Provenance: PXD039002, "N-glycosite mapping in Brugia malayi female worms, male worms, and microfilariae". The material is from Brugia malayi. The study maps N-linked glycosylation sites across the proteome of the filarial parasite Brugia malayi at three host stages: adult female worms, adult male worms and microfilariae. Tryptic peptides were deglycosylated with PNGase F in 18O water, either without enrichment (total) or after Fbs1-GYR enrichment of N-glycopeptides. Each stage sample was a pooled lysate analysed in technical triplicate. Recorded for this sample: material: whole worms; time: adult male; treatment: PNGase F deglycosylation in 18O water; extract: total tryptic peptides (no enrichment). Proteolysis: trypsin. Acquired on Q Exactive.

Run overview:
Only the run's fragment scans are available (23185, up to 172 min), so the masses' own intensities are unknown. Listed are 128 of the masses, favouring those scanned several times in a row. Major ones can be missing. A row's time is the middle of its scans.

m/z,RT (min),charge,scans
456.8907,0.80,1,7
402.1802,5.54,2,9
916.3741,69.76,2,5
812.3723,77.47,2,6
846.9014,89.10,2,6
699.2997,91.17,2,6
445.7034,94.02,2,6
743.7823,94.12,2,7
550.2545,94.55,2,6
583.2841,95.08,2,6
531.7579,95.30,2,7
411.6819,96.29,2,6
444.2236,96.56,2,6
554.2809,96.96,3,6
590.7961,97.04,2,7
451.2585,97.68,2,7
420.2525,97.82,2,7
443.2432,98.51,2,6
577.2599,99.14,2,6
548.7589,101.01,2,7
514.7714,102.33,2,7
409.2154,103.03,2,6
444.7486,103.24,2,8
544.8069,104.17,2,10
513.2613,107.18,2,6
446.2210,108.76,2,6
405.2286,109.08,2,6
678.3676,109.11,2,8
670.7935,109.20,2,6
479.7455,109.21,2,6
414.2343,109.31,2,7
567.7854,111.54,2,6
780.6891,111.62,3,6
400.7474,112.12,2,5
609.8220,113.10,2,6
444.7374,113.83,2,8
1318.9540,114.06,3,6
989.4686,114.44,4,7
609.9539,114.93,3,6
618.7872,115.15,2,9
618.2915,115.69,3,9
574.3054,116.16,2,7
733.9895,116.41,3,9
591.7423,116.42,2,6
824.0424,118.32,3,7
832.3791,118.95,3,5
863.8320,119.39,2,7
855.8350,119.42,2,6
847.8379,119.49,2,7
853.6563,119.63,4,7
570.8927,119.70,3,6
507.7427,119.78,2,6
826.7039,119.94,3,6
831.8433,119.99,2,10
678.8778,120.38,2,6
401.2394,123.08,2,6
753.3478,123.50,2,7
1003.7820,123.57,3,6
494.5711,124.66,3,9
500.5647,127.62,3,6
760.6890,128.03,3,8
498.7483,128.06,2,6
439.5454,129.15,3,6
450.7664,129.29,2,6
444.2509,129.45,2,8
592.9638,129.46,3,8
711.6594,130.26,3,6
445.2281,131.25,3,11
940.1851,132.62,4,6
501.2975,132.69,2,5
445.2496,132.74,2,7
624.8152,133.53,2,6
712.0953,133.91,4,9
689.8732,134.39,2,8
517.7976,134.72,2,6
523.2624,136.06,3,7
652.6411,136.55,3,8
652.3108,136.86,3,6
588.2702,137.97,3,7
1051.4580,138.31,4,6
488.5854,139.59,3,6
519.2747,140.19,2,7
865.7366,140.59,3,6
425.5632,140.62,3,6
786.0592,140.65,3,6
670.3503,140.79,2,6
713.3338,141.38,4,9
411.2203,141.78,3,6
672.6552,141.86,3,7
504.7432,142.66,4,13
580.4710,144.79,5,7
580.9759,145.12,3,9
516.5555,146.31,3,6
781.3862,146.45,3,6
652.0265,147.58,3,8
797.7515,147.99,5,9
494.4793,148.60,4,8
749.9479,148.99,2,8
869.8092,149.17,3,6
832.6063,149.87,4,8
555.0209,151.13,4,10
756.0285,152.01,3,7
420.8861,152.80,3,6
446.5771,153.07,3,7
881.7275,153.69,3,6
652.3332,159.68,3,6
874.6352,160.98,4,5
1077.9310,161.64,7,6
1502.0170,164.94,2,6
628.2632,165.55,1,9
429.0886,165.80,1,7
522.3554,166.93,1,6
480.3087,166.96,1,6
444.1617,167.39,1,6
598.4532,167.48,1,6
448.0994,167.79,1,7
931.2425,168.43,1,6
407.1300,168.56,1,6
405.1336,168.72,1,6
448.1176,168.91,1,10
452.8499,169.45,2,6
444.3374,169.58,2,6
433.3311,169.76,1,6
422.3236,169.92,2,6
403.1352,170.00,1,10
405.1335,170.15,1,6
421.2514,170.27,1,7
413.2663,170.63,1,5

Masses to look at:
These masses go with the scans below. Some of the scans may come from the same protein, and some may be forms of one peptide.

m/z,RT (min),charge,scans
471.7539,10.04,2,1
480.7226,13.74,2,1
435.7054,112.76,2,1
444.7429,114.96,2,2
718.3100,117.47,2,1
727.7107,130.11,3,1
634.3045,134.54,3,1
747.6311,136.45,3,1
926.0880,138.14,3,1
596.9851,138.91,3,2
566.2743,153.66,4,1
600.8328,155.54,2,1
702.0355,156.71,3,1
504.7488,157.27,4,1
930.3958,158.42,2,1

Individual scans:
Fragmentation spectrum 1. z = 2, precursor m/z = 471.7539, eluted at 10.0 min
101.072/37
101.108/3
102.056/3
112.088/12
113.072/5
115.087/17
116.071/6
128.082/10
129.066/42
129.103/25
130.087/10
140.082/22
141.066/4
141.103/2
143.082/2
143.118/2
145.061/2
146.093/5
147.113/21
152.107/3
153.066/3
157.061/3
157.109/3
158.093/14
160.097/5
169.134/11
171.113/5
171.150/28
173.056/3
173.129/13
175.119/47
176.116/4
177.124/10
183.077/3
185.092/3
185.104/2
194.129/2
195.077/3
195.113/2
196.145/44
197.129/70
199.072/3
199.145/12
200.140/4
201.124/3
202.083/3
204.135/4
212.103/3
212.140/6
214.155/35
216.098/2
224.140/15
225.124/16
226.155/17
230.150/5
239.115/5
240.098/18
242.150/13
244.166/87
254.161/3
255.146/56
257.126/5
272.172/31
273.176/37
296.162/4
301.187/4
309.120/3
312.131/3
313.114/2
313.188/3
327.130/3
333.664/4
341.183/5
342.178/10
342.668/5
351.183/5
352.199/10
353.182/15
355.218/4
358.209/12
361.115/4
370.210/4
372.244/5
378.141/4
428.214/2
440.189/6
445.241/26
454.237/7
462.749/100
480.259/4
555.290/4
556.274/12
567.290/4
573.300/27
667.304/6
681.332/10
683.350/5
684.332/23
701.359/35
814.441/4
Match: QIQQSNPK, 99%
Source protein: T-complex protein 1 subunit epsilon (Bma-cct-5, A0A4E9F855)
Annotation: 101.072 a1, 101.108 immonium K, 129.103 y1-H2O, 130.087 y1-NH3, 147.113 y1, 202.083 int SN, 212.103 int NP, 214.155 a2, 216.098 int QS, 224.140 b2-H2O, 225.124 b2-NH3, 226.155 y2-H2O, 242.150 b2, 244.166 y2, 257.126 int QQ, 341.183 y3-NH3, 342.178 y6-H2O(2+), 342.668 y6-NH3(2+), 351.183 y6(2+), 352.199 b3-H2O, 353.182 b3-NH3, 358.209 y3, 370.210 b3, 428.214 y4-NH3, 445.241 y4, 462.749 p-H2O(2+), 480.259 b4-H2O, 555.290 y5-H2O, 556.274 y5-NH3, 567.290 b5-H2O, 573.300 y5, 681.332 b6-H2O, 683.350 y6-H2O, 684.332 y6-NH3, 701.359 y6, 814.441 y7

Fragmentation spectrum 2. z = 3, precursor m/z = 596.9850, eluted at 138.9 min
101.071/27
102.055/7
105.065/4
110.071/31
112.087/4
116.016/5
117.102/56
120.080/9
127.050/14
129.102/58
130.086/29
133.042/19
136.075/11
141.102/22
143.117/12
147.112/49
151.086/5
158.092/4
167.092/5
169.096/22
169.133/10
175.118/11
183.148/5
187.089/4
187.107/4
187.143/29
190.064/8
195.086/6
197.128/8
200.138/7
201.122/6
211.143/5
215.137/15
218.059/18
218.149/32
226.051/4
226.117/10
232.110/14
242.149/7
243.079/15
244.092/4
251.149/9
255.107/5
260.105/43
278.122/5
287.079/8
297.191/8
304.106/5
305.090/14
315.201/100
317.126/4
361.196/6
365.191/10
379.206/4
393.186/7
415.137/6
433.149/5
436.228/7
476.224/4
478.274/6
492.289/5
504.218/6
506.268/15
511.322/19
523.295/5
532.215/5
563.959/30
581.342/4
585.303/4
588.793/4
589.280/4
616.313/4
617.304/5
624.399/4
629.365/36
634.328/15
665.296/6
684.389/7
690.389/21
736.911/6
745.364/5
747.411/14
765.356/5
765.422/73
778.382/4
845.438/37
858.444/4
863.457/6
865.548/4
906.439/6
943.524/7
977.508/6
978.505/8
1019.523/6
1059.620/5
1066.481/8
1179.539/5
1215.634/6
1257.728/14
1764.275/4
Match: VC[+57.0215]GSQPTGHLQIPVPAK, 99%
Source protein: Cytochrome b-c1 complex subunit Rieske, mitochondrial (bma-isp-1.2, A0A0J9Y0K8)
Annotation: 101.071 immonium Q, 110.071 immonium H, 129.102 y1-H2O, 130.086 y1-NH3, 133.042 immonium C(cam), 147.112 y1, 200.138 y2-H2O, 201.122 y2-NH3, 218.149 y2, 232.110 a2, 260.105 b2, 287.079 int C[+57.0215]GS-H2O, 297.191 y3-H2O, 305.090 int C[+57.0215]GS, 315.201 y3, 317.126 b3, 379.206 int HLQ, 393.186 int PTGH, 433.149 int C[+57.0215]GSQ, 436.228 int GHLQ, 492.289 int HLQI, 504.218 a5, 506.268 int PTGHL, 511.322 y5, 532.215 b5, 563.959 y16(3+), 624.399 y6, 629.365 y12(2+), 634.328 int PTGHLQ, 684.389 y13-H2O(2+), 736.911 y14(2+), 765.422 y15(2+), 845.438 y16(2+), 865.548 y8, 1059.620 y10, 1257.728 y12

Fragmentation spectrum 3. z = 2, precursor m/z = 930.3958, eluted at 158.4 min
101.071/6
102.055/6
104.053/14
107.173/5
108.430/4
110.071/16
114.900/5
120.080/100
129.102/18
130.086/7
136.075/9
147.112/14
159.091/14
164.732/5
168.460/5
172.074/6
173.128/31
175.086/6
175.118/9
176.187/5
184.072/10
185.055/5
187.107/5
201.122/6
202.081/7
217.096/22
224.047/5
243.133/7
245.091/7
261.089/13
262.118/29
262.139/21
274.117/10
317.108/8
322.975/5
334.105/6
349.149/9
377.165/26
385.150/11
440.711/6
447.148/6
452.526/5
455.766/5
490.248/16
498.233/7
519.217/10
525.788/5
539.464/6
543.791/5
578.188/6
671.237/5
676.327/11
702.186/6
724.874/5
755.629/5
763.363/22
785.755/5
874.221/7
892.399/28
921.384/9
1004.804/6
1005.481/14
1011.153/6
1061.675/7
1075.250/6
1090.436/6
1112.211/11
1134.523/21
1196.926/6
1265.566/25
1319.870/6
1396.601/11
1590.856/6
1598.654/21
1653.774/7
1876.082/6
Match: FNSDMMEIESWIDDK, 99%
Source protein: Probable spectrin beta chain, putative (Bma-sma-1, A0A4E9FYP0)
Annotation: 102.055 immonium E, 104.053 immonium M, 120.080 immonium F, 129.102 y1-H2O, 130.086 y1-NH3, 147.112 y1, 159.091 immonium W, 184.072 int NS-H2O, 202.081 int NS, 243.133 int EI, 245.091 b2-NH3, 261.089 int ME, 262.118 b2, 262.139 y2, 274.117 int SW, 317.108 int NSD, 334.105 int SDM, 349.149 b3, 377.165 y3, 447.148 b4-NH3, 490.248 y4, 578.188 b5-NH3, 676.327 y5, 763.363 y6, 892.399 y7, 921.384 p-H2O(2+), 1005.481 y8, 1134.523 y9, 1265.566 y10, 1396.601 y11, 1598.654 b13

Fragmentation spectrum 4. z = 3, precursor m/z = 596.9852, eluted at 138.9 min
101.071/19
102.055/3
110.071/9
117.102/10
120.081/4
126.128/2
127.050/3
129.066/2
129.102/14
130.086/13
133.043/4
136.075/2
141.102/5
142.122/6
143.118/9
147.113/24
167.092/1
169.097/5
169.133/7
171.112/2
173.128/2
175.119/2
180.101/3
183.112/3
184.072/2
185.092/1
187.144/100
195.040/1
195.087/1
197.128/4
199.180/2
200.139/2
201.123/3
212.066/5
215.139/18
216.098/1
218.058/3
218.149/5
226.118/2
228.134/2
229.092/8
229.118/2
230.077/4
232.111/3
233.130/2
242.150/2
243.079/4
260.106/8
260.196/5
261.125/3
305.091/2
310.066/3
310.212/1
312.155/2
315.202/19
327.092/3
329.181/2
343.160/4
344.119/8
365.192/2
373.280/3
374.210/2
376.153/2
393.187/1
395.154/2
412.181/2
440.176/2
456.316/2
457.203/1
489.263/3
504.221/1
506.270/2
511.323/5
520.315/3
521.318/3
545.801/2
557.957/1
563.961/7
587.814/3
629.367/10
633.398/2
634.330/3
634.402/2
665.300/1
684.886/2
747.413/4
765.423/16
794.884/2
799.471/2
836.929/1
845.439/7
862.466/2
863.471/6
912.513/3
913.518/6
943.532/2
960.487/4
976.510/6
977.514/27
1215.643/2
The same precursor as scan 2 and at about the same time. Shared peaks include that scan's y1, y2, y3, y5, y12(2+), y15(2+), y16(2+) and y16(3+).
Match: VC[+57.0215]GSQPTGHLQIPVPAK, 90%
Source protein: Cytochrome b-c1 complex subunit Rieske, mitochondrial (bma-isp-1.2, A0A0J9Y0K8)
Annotation: 101.071 immonium Q, 110.071 immonium H, 129.102 y1-H2O, 130.086 y1-NH3, 133.043 immonium C(cam), 147.113 y1, 200.139 y2-H2O, 201.123 y2-NH3, 218.149 y2, 232.111 a2, 260.106 b2, 305.091 int C[+57.0215]GS, 310.212 int IPV, 315.202 y3, 393.187 int PTGH, 506.270 int PTGHL, 511.323 y5, 563.961 y16(3+), 629.367 y12(2+), 634.330 int PTGHLQ, 684.886 y13-NH3(2+), 765.423 y15(2+), 836.929 y16-NH3(2+), 845.439 y16(2+)
Probable second peptide in the scan: TLNNDIM[+15.9949]LIK (2+), giving 215.139 b2, 260.196 y2, 329.181 b3, 373.280 y3, 520.315 y4, 633.398 y5, 862.466 y7, 976.510 y8

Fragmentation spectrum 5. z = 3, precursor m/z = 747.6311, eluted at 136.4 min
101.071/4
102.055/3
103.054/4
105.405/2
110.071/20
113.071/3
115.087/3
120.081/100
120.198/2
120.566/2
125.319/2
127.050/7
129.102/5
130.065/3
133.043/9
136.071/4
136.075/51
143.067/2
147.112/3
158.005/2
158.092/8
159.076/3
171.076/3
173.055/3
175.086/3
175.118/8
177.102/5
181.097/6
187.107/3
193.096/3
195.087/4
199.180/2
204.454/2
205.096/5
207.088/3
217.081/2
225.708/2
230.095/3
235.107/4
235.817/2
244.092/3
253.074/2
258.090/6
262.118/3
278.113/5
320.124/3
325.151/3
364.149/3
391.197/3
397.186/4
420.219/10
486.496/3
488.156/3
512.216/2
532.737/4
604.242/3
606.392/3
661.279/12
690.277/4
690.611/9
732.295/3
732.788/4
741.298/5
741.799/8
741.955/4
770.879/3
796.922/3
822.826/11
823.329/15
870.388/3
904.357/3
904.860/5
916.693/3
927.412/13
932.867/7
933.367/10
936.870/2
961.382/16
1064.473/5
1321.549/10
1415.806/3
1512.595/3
Match: GDFGGYYC[+57.0215]PC[+57.0215]HGSTFDTSGR, 99%
Source protein: Cytochrome b-c1 complex subunit Rieske, mitochondrial (bma-isp-1.2, A0A0J9Y0K8)
Annotation: 110.071 immonium H, 120.081 immonium F, 133.043 immonium C(cam), 136.075 immonium Y, 158.092 y1-NH3, 173.055 b2, 175.118 y1, 177.102 int FG-CO, 195.087 int HG, 205.096 int FG, 217.081 int DT, 230.095 int C[+57.0215]P-CO, 258.090 int C[+57.0215]P, 262.118 int FGG, 278.113 int GGY, 320.124 b3, 364.149 int TFD, 420.219 y4, 532.737 y10(2+), 604.242 y11-NH3(2+), 661.279 y12(2+), 690.277 y18(3+), 690.611 y18(3+) isotope, 732.295 y13-H2O(2+), 732.788 y13-NH3(2+), 741.298 y13(2+), 741.799 y13(2+) isotope, 741.955 p-NH3(3+), 822.826 y14(2+), 823.329 y14(2+) isotope, 870.388 y8, 904.357 y15(2+), 904.860 y15(2+) isotope, 927.412 y9, 932.867 y16(2+), 933.367 y16(2+) isotope, 961.382 y17(2+), 1064.473 y10, 1321.549 y12

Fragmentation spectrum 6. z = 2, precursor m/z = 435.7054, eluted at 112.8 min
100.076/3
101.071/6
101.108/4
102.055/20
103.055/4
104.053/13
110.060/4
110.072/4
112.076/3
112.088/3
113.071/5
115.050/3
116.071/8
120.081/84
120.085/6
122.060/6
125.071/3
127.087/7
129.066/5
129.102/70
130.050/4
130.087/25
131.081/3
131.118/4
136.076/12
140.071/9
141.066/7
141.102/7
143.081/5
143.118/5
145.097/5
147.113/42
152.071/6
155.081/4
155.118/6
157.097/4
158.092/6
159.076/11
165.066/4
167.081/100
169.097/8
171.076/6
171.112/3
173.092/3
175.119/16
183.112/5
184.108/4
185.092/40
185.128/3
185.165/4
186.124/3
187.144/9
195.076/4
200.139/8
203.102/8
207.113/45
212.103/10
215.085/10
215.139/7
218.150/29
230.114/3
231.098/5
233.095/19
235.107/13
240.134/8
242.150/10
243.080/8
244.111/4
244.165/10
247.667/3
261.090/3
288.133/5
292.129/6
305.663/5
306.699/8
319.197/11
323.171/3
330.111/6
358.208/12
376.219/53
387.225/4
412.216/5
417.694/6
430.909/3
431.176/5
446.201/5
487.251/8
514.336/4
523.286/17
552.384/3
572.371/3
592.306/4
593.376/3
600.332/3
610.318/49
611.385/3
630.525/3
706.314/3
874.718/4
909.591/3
Match: EMSFGTAK, 99%
Source protein: T-complex protein 1 subunit epsilon (Bma-cct-5, A0A4E9F855)
Annotation: 101.108 immonium K, 102.055 a1, 104.053 immonium M, 120.081 immonium F, 129.102 y1-H2O, 130.087 y1-NH3, 147.113 y1, 200.139 y2-H2O, 212.103 int GTA-H2O, 218.150 y2, 230.114 int GTA, 233.095 a2, 243.080 b2-H2O, 261.090 b2, 292.129 int SFG, 305.663 y6(2+), 319.197 y3, 330.111 b3-H2O, 358.208 y4-H2O, 376.219 y4, 523.286 y5, 592.306 y6-H2O, 610.318 y6

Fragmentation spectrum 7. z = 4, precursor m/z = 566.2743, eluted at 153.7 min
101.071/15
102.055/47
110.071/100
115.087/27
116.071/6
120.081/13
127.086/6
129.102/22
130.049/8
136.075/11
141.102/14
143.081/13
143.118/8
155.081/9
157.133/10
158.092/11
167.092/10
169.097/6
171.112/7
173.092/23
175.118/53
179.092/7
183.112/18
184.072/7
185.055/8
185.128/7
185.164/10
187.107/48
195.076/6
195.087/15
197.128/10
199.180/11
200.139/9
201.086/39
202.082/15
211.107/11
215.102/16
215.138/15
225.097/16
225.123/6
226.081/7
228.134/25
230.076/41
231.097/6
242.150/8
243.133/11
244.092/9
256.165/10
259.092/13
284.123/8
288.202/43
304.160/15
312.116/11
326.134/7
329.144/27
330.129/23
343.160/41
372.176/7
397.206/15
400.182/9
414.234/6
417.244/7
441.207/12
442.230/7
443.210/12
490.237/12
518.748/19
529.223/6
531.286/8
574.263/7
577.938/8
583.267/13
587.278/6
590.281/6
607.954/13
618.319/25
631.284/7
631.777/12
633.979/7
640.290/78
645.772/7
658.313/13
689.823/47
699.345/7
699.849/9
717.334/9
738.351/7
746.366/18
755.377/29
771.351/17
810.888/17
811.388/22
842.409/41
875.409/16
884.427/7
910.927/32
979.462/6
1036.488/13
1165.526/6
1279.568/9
Match: INDVAEELVNEGHSHSNEIR, 99%
Source protein: Probable spectrin beta chain, putative (Bma-sma-1, A0A4E9FYP0)
Annotation: 102.055 immonium E, 110.071 immonium H, 143.118 int VA-CO, 158.092 y1-NH3, 167.092 int GH-CO, 171.112 int VA, 173.092 int AE-CO, 175.118 y1, 184.072 int SN-H2O, 187.107 int DV-CO, 195.087 int GH, 200.139 a2, 201.086 int AE, 202.082 int SN, 211.107 b2-NH3, 215.102 int DV, 215.138 int EL-CO, 225.097 int HS, 225.123 int EL-H2O, 226.081 int NE-H2O, 228.134 b2, 230.076 int ND, 231.097 int EE-CO, 243.133 int EL, 244.092 int NE, 259.092 int EE, 288.202 y2, 312.116 int AEE-H2O, 326.134 b3-NH3, 329.144 int NDV, 330.129 int AEE, 343.160 b3, 372.176 int EEL, 400.182 int NDVA, 414.234 a4, 417.244 y3, 442.230 b4, 443.210 int AEEL, 490.237 y8(2+), 518.748 y9(2+), 531.286 y4, 574.263 y10-H2O(2+), 577.938 b16(3+), 583.267 y10(2+), 618.319 y5, 631.284 y11-H2O(2+), 631.777 y11-NH3(2+), 640.290 y11(2+), 689.823 y12(2+), 738.351 y6-NH3, 746.366 y13(2+), 755.377 y6, 771.351 b7, 810.888 y14(2+), 811.388 y14(2+) isotope, 842.409 y7, 875.409 y15(2+), 884.427 b8, 910.927 y16(2+), 979.462 y8, 1036.488 y9, 1165.526 y10, 1279.568 y11

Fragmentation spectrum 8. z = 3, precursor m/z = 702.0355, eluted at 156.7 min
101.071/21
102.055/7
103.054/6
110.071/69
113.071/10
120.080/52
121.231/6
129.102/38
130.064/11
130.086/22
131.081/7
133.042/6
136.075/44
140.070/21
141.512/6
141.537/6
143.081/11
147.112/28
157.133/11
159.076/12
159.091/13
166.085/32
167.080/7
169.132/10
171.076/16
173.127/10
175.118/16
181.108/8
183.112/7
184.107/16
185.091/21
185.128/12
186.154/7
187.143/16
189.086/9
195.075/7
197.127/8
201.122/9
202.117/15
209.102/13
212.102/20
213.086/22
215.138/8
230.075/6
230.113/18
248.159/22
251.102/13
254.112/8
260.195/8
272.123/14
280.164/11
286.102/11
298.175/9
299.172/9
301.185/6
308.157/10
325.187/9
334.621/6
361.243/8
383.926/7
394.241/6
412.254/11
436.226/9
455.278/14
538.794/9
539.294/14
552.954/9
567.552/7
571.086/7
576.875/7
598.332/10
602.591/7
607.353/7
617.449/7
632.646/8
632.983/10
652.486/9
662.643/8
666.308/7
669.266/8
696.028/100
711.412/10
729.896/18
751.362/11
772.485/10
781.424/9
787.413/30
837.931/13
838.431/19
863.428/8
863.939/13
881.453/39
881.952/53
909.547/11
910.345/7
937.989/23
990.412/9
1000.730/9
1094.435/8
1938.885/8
Match: QTISTDYGDTLHAVQLLTK, 99%
Source protein: Probable spectrin beta chain, putative (Bma-sma-1, A0A4E9FYP0)
Annotation: 101.071 a1, 110.071 immonium H, 129.102 y1-H2O, 130.086 y1-NH3, 136.075 immonium Y, 147.112 y1, 202.117 a2, 212.102 b2-H2O, 213.086 b2-NH3, 230.113 b2, 248.159 y2, 299.172 int AVQ, 325.187 b3-H2O, 361.243 y3, 412.254 int AVQL, 436.226 int HAVQ, 455.278 y8(2+), 696.028 p-H2O(3+), 729.896 y13(2+), 772.485 y7, 787.413 y14(2+), 837.931 y15(2+), 838.431 y15(2+) isotope, 863.428 b16-H2O(2+), 881.453 y16(2+), 881.952 y16(2+) isotope, 909.547 y8, 937.989 y17(2+)

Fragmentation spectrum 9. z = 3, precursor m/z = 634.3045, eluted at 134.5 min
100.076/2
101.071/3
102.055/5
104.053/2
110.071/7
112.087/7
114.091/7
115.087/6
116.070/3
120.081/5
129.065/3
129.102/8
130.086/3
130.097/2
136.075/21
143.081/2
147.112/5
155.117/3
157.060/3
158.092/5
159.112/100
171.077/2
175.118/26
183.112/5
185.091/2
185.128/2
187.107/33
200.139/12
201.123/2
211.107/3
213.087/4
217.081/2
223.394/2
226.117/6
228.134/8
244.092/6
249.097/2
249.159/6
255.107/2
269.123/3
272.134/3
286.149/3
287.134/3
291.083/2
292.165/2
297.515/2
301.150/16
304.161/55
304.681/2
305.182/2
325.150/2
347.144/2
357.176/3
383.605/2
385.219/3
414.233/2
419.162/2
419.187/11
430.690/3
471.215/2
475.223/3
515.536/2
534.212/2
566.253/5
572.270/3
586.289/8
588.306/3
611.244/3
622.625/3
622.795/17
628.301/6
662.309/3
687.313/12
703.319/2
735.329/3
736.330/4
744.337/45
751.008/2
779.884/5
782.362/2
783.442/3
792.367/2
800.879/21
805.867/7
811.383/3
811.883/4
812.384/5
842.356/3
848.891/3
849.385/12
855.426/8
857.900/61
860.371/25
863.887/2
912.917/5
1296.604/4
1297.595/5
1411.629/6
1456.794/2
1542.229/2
Match: SVNLNELRDPQTDDER, 99%
Source protein: Cytochrome b-c1 complex subunit Rieske, mitochondrial (bma-isp-1.2, A0A0J9Y0K8)
Annotation: 101.071 immonium Q, 102.055 immonium E, 112.087 immonium R-NH3, 158.092 y1-NH3, 159.112 a2, 175.118 y1, 185.091 int DP-CO, 187.107 b2, 200.139 int NL-CO, 213.087 int DP, 217.081 int TD, 226.117 int PQ, 228.134 int NL, 244.092 int NE, 272.134 int RD, 286.149 y2-H2O, 287.134 y2-NH3, 301.150 b3, 304.161 y2, 357.176 int LNE, 385.219 int LRD, 414.233 b4, 419.187 y3, 430.690 y7(2+), 471.215 int NLNE, 534.212 y4, 566.253 y9(2+), 572.270 y14(3+), 622.795 y10(2+), 628.301 p-H2O(3+), 687.313 y11(2+), 735.329 y12-H2O(2+), 744.337 y12(2+), 792.367 y13-NH3(2+), 800.879 y13(2+), 842.356 y7-H2O, 848.891 y14-H2O(2+), 849.385 y14-NH3(2+), 857.900 y14(2+), 860.371 y7, 863.887 b15(2+)

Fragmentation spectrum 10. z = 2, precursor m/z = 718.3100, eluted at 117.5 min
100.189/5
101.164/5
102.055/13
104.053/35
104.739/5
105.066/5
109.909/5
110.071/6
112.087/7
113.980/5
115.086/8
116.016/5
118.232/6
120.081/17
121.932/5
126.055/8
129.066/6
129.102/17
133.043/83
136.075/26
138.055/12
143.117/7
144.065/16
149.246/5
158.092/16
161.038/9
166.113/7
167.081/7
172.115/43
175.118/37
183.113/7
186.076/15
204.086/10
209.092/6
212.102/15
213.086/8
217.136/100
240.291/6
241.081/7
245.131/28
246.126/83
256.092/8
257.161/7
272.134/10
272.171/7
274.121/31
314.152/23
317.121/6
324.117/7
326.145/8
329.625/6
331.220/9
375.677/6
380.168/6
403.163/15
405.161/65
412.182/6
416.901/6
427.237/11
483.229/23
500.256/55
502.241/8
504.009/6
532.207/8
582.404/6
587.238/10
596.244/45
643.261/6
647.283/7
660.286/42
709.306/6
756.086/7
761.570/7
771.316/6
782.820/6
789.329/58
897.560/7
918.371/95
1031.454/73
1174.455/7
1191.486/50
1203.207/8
Match: MLC[+57.0215]IEEC[+57.0215]PNNR, 99%
Source protein: T-complex protein 1 subunit epsilon (Bma-cct-5, A0A4E9F855)
Annotation: 102.055 immonium E, 104.053 immonium M, 112.087 immonium R-NH3, 133.043 immonium C(cam), 158.092 y1-NH3, 175.118 y1, 212.102 int PN, 217.136 a2, 245.131 b2, 246.126 int LC[+57.0215]-CO, 272.134 y2-NH3, 274.121 int LC[+57.0215], 326.145 int PNN, 403.163 int C[+57.0215]IE, 405.161 b3, 483.229 y4-NH3, 500.256 y4, 532.207 int C[+57.0215]IEE, 587.238 y9-H2O(2+), 596.244 y9(2+), 643.261 y5-NH3, 647.283 b5, 660.286 y5, 709.306 p-H2O(2+), 771.316 y6-H2O, 789.329 y6, 918.371 y7, 1031.454 y8, 1174.455 y9-NH3, 1191.486 y9

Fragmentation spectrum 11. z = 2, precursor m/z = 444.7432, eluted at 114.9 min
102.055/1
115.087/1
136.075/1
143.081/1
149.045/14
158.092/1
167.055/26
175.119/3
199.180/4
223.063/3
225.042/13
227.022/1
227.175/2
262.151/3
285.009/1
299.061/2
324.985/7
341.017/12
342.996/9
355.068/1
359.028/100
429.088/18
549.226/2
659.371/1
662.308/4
Match: TQEELLR, 50%
Source protein: Probable spectrin beta chain, putative (Bma-sma-1, A0A4E9FYP0), if the peptide is right
Annotation: 102.055 immonium E, 158.092 y1-NH3, 175.119 y1, 659.371 y5

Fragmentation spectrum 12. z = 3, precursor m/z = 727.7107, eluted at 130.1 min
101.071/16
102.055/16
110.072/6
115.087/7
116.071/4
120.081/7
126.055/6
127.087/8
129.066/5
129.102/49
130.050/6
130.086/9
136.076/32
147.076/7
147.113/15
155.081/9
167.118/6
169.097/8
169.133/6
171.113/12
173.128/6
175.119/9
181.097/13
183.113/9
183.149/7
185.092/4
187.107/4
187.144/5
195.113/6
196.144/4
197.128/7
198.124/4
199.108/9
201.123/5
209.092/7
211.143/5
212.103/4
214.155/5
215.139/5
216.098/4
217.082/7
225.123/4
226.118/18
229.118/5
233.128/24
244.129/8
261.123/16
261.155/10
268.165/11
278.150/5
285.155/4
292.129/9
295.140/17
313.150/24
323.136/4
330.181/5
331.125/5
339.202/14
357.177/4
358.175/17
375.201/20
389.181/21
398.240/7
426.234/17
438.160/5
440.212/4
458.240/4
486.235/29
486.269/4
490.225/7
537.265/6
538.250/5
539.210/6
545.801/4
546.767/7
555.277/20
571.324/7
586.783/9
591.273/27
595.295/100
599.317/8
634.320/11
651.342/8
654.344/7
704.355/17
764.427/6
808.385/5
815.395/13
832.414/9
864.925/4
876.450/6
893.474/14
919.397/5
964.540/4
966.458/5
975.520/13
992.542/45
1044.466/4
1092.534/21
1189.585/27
Match: LGPAPTNLEVPPYQITDNNK, 99%
Source protein: Cytochrome b-c1 complex subunit Rieske, mitochondrial (bma-isp-1.2, A0A0J9Y0K8)
Annotation: 101.071 immonium Q, 102.055 immonium E, 127.087 int GP-CO, 129.102 y1-H2O, 130.086 y1-NH3, 136.076 immonium Y, 147.113 y1, 155.081 int GP, 167.118 int PP-CO, 169.097 int PA, 169.133 int VP-CO, 171.113 b2, 181.097 int PT-H2O, 187.144 int IT-CO, 195.113 int PP, 197.128 int VP, 199.108 int PT, 201.123 int EV-CO, 215.139 int IT, 216.098 int TN, 217.082 int TD, 226.118 int GPA, 229.118 int EV, 233.128 int PY-CO, 244.129 y2-NH3, 261.123 int PY, 261.155 y2, 268.165 b3, 292.129 int YQ, 295.140 int PTN-H2O, 313.150 int PTN, 331.125 int TDN, 339.202 b4, 357.177 int NLE, 358.175 y3-NH3, 375.201 y3, 389.181 int PYQ, 426.234 int PTNL, 486.235 int PPYQ, 490.225 y4, 538.250 y9-NH3(2+), 546.767 y9(2+), 555.277 int PTNLE, 586.783 y10-NH3(2+), 591.273 y5, 595.295 y10(2+), 599.317 int PPYQI, 634.320 b7-NH3, 651.342 b7, 654.344 int PTNLEV, 704.355 y6, 764.427 b8, 815.395 y7-NH3, 832.414 y7, 864.925 y15-NH3(2+), 876.450 b9-NH3, 893.474 b9, 964.540 a10, 975.520 b10-NH3, 992.542 b10, 1092.534 y9, 1189.585 y10

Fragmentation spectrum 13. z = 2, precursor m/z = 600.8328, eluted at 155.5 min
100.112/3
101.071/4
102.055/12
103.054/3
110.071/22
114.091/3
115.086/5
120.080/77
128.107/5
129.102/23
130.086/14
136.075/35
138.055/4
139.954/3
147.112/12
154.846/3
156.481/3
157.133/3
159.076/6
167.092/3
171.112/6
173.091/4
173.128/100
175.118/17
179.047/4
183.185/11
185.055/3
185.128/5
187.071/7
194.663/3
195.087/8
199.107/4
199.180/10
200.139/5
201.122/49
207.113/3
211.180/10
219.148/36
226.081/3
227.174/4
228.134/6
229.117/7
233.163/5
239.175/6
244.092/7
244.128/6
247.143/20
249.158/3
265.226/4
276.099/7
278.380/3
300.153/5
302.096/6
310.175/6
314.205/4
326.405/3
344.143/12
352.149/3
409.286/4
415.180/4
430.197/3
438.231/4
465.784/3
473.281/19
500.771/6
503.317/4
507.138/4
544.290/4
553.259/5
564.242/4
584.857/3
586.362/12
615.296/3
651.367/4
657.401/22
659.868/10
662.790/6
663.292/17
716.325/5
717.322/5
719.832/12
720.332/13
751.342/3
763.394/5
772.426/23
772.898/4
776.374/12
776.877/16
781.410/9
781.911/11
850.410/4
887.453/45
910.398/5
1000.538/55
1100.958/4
Match: SILDDALNLAR, 99%
Source protein: Probable spectrin beta chain, putative (Bma-sma-1, A0A4E9FYP0)
Annotation: 173.128 a2, 175.118 y1, 201.122 b2, 300.153 int DAL, 302.096 int DDA, 314.205 b3, 344.143 int LDD, 415.180 int LDDA, 473.281 y4, 500.771 y9(2+), 586.362 y5, 615.296 b6, 657.401 y6, 772.426 y7, 887.453 y8, 1000.538 y9

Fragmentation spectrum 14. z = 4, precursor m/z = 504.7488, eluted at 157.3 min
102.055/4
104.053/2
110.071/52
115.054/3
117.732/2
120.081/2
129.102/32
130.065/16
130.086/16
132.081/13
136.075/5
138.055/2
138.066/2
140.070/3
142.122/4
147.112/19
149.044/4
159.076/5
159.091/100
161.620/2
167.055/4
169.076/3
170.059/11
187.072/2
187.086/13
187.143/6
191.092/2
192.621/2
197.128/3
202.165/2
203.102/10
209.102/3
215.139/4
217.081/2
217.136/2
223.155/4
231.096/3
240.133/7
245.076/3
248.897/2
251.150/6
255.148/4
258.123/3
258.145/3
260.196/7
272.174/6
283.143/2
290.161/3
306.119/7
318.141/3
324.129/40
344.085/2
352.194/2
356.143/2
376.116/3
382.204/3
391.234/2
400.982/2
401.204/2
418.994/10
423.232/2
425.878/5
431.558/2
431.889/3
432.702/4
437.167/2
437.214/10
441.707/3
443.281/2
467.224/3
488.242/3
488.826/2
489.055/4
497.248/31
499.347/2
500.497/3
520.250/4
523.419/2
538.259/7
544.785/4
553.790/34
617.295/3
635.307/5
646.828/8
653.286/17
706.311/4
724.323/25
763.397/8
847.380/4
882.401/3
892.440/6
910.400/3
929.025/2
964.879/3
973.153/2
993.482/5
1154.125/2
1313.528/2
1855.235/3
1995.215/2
Match: DAHITDAWLTEKEDMLK, 99%
Source protein: Probable spectrin beta chain, putative (Bma-sma-1, A0A4E9FYP0)
Annotation: 102.055 immonium E, 104.053 immonium M, 110.071 immonium H, 129.102 y1-H2O, 130.086 y1-NH3, 147.112 y1, 159.076 a2, 159.091 immonium W, 187.072 b2, 187.143 int IT-CO, 197.128 int IT-H2O, 203.102 int TE-CO, 209.102 int AH, 215.139 int IT, 217.081 int TD, 223.155 int HI-CO, 231.096 int TE, 240.133 int EK-H2O, 245.076 int ED, 251.150 int HI, 258.123 int AW, 258.145 int EK, 260.196 y2, 306.119 b3-H2O, 318.141 b6-H2O(2+), 324.129 b3, 352.194 int HIT, 376.116 int EDM, 382.204 y6(2+), 391.234 y3, 401.204 int ITDA, 423.232 int AHIT, 431.558 y10(3+), 431.889 y10(3+) isotope, 437.214 b4, 467.224 int HITD, 488.242 y8-H2O(2+), 497.248 y8(2+), 520.250 b5-H2O, 538.259 b5, 544.785 y9-H2O(2+), 553.790 y9(2+), 617.295 y5-H2O, 635.307 y5, 646.828 y10(2+), 653.286 b6, 706.311 b7-H2O, 724.323 b7, 763.397 y6, 882.401 a8, 892.440 y7, 910.400 b8, 993.482 y8

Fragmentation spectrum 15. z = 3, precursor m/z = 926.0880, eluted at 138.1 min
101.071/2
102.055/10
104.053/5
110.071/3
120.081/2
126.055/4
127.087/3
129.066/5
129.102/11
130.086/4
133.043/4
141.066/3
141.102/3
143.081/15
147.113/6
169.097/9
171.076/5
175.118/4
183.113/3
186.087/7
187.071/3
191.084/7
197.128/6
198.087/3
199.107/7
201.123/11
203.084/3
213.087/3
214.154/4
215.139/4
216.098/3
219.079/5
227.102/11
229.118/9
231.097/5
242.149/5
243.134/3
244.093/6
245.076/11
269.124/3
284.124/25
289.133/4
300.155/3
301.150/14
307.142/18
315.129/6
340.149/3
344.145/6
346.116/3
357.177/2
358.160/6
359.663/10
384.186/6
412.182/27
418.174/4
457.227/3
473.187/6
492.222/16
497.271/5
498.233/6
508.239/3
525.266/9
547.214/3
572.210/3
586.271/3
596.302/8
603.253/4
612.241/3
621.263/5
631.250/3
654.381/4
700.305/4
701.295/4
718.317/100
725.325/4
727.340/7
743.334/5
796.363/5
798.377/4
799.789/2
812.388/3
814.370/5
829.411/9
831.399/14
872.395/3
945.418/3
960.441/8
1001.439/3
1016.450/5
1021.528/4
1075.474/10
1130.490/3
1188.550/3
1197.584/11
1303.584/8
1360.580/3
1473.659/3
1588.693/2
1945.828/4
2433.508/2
Match: SMPADQLAMANTEIDLDEIPEGQC[+57.0215]K, 99%
Source protein: Cytochrome b-c1 complex subunit Rieske, mitochondrial (bma-isp-1.2, A0A0J9Y0K8)
Annotation: 101.071 immonium Q, 102.055 immonium E, 104.053 immonium M, 129.102 y1-H2O, 130.086 y1-NH3, 133.043 immonium C(cam), 141.102 int PA-CO, 147.113 y1, 169.097 int PA, 186.087 int AN, 187.071 int AD, 191.084 a2, 198.087 int NT-H2O, 199.107 int PE-CO, 201.123 int ID-CO, 203.084 int AM, 213.087 int TE-H2O, 214.154 int QL-CO, 215.139 int EI-CO, 216.098 int NT, 219.079 b2, 227.102 int PE, 229.118 int ID, 231.097 int TE, 242.149 int QL, 243.134 int EI, 244.093 int DQ, 245.076 int DE, 284.124 int PAD, 289.133 y2-H2O, 307.142 y2, 315.129 int ADQ, 340.149 int EID-H2O, 344.145 int DLD, 346.116 int GQC[+57.0215], 357.177 int DQL, 358.160 int EID, 359.663 y6(2+), 412.182 int PADQ, 418.174 y3-NH3, 457.227 int IDLD, 473.187 int DLDE, 492.222 y4, 525.266 int PADQL, 572.210 int PEGQC[+57.0215], 586.271 y10-NH3(2+), 596.302 int PADQLA, 603.253 y5-H2O, 612.241 b6-H2O, 621.263 y5, 700.305 y6-H2O, 701.295 y6-NH3, 718.317 y6, 725.325 b7-H2O, 743.334 b7, 796.363 b8-H2O, 814.370 b8, 831.399 y7, 872.395 y15-NH3(2+), 945.418 b9, 960.441 y8, 1016.450 b10, 1075.474 y9, 1130.490 b11, 1188.550 y10, 1303.584 y11, 1360.580 b13, 1473.659 b14, 1588.693 b15, 1945.828 b18

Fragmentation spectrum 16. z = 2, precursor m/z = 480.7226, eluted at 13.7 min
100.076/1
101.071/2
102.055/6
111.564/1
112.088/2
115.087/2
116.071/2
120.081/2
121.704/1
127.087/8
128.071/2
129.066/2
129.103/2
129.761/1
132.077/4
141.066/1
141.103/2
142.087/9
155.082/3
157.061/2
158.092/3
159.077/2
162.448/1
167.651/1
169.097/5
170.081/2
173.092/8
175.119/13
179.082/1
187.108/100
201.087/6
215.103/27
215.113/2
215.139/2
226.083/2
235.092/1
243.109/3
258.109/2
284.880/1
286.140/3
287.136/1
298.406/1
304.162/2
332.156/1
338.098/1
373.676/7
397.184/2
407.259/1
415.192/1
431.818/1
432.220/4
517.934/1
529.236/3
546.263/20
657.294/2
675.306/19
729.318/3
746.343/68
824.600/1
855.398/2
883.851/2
Match: DVAENQER, 99%
Source protein: Probable spectrin beta chain, putative (Bma-sma-1, A0A4E9FYP0)
Annotation: 101.071 immonium Q, 102.055 immonium E, 112.088 immonium R-NH3, 158.092 y1-NH3, 173.092 int AE-CO, 175.119 y1, 187.108 a2, 201.087 int AE, 215.103 b2, 215.113 int NQ-CO, 243.109 int NQ, 258.109 int QE, 286.140 b3, 287.136 y2-NH3, 304.162 y2, 373.676 y6(2+), 415.192 y3-NH3, 432.220 y3, 529.236 y4-NH3, 546.263 y4, 675.306 y5, 729.318 y6-NH3, 746.343 y6

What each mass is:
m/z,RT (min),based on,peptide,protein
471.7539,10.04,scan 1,QIQQSNPK,Bma-cct-5
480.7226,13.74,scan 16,DVAENQER,Bma-sma-1
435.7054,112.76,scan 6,EMSFGTAK,Bma-cct-5
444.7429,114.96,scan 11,TQEELLR (only a guess),"Bma-sma-1, if the peptide is right"
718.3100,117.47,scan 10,MLC[+57.0215]IEEC[+57.0215]PNNR,Bma-cct-5
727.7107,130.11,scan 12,LGPAPTNLEVPPYQITDNNK,bma-isp-1.2
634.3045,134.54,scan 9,SVNLNELRDPQTDDER,bma-isp-1.2
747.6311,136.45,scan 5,GDFGGYYC[+57.0215]PC[+57.0215]HGSTFDTSGR,bma-isp-1.2
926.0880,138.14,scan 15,SMPADQLAMANTEIDLDEIPEGQC[+57.0215]K,bma-isp-1.2
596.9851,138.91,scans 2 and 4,VC[+57.0215]GSQPTGHLQIPVPAK,bma-isp-1.2
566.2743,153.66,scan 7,INDVAEELVNEGHSHSNEIR,Bma-sma-1
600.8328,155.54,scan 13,SILDDALNLAR,Bma-sma-1
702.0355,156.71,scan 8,QTISTDYGDTLHAVQLLTK,Bma-sma-1
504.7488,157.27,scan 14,DAHITDAWLTEKEDMLK,Bma-sma-1
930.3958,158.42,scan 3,FNSDMMEIESWIDDK,Bma-sma-1

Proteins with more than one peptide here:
- Scans 1, 6 and 10: 3 peptides of T-complex protein 1 subunit epsilon (Bma-cct-5, A0A4E9F855). These scans cover residues 362-369, 372-382 and 482-489 of its 539 residues.
- Scans 2, 4, 5, 9, 12 and 15: 5 peptides of Cytochrome b-c1 complex subunit Rieske, mitochondrial (bma-isp-1.2, A0A0J9Y0K8). These scans cover residues 15-31, 138-162, 186-201, 226-245 and 248-267 of its 272 residues.
- Scans 3, 7, 8, 13, 14 and 16: 6 peptides of Probable spectrin beta chain, putative (Bma-sma-1, A0A4E9FYP0). These scans cover residues 994-1013, 1895-1902, 2199-2224, 2965-2983 and 3485-3501 of its 4014 residues. Scan 11 may belong here too.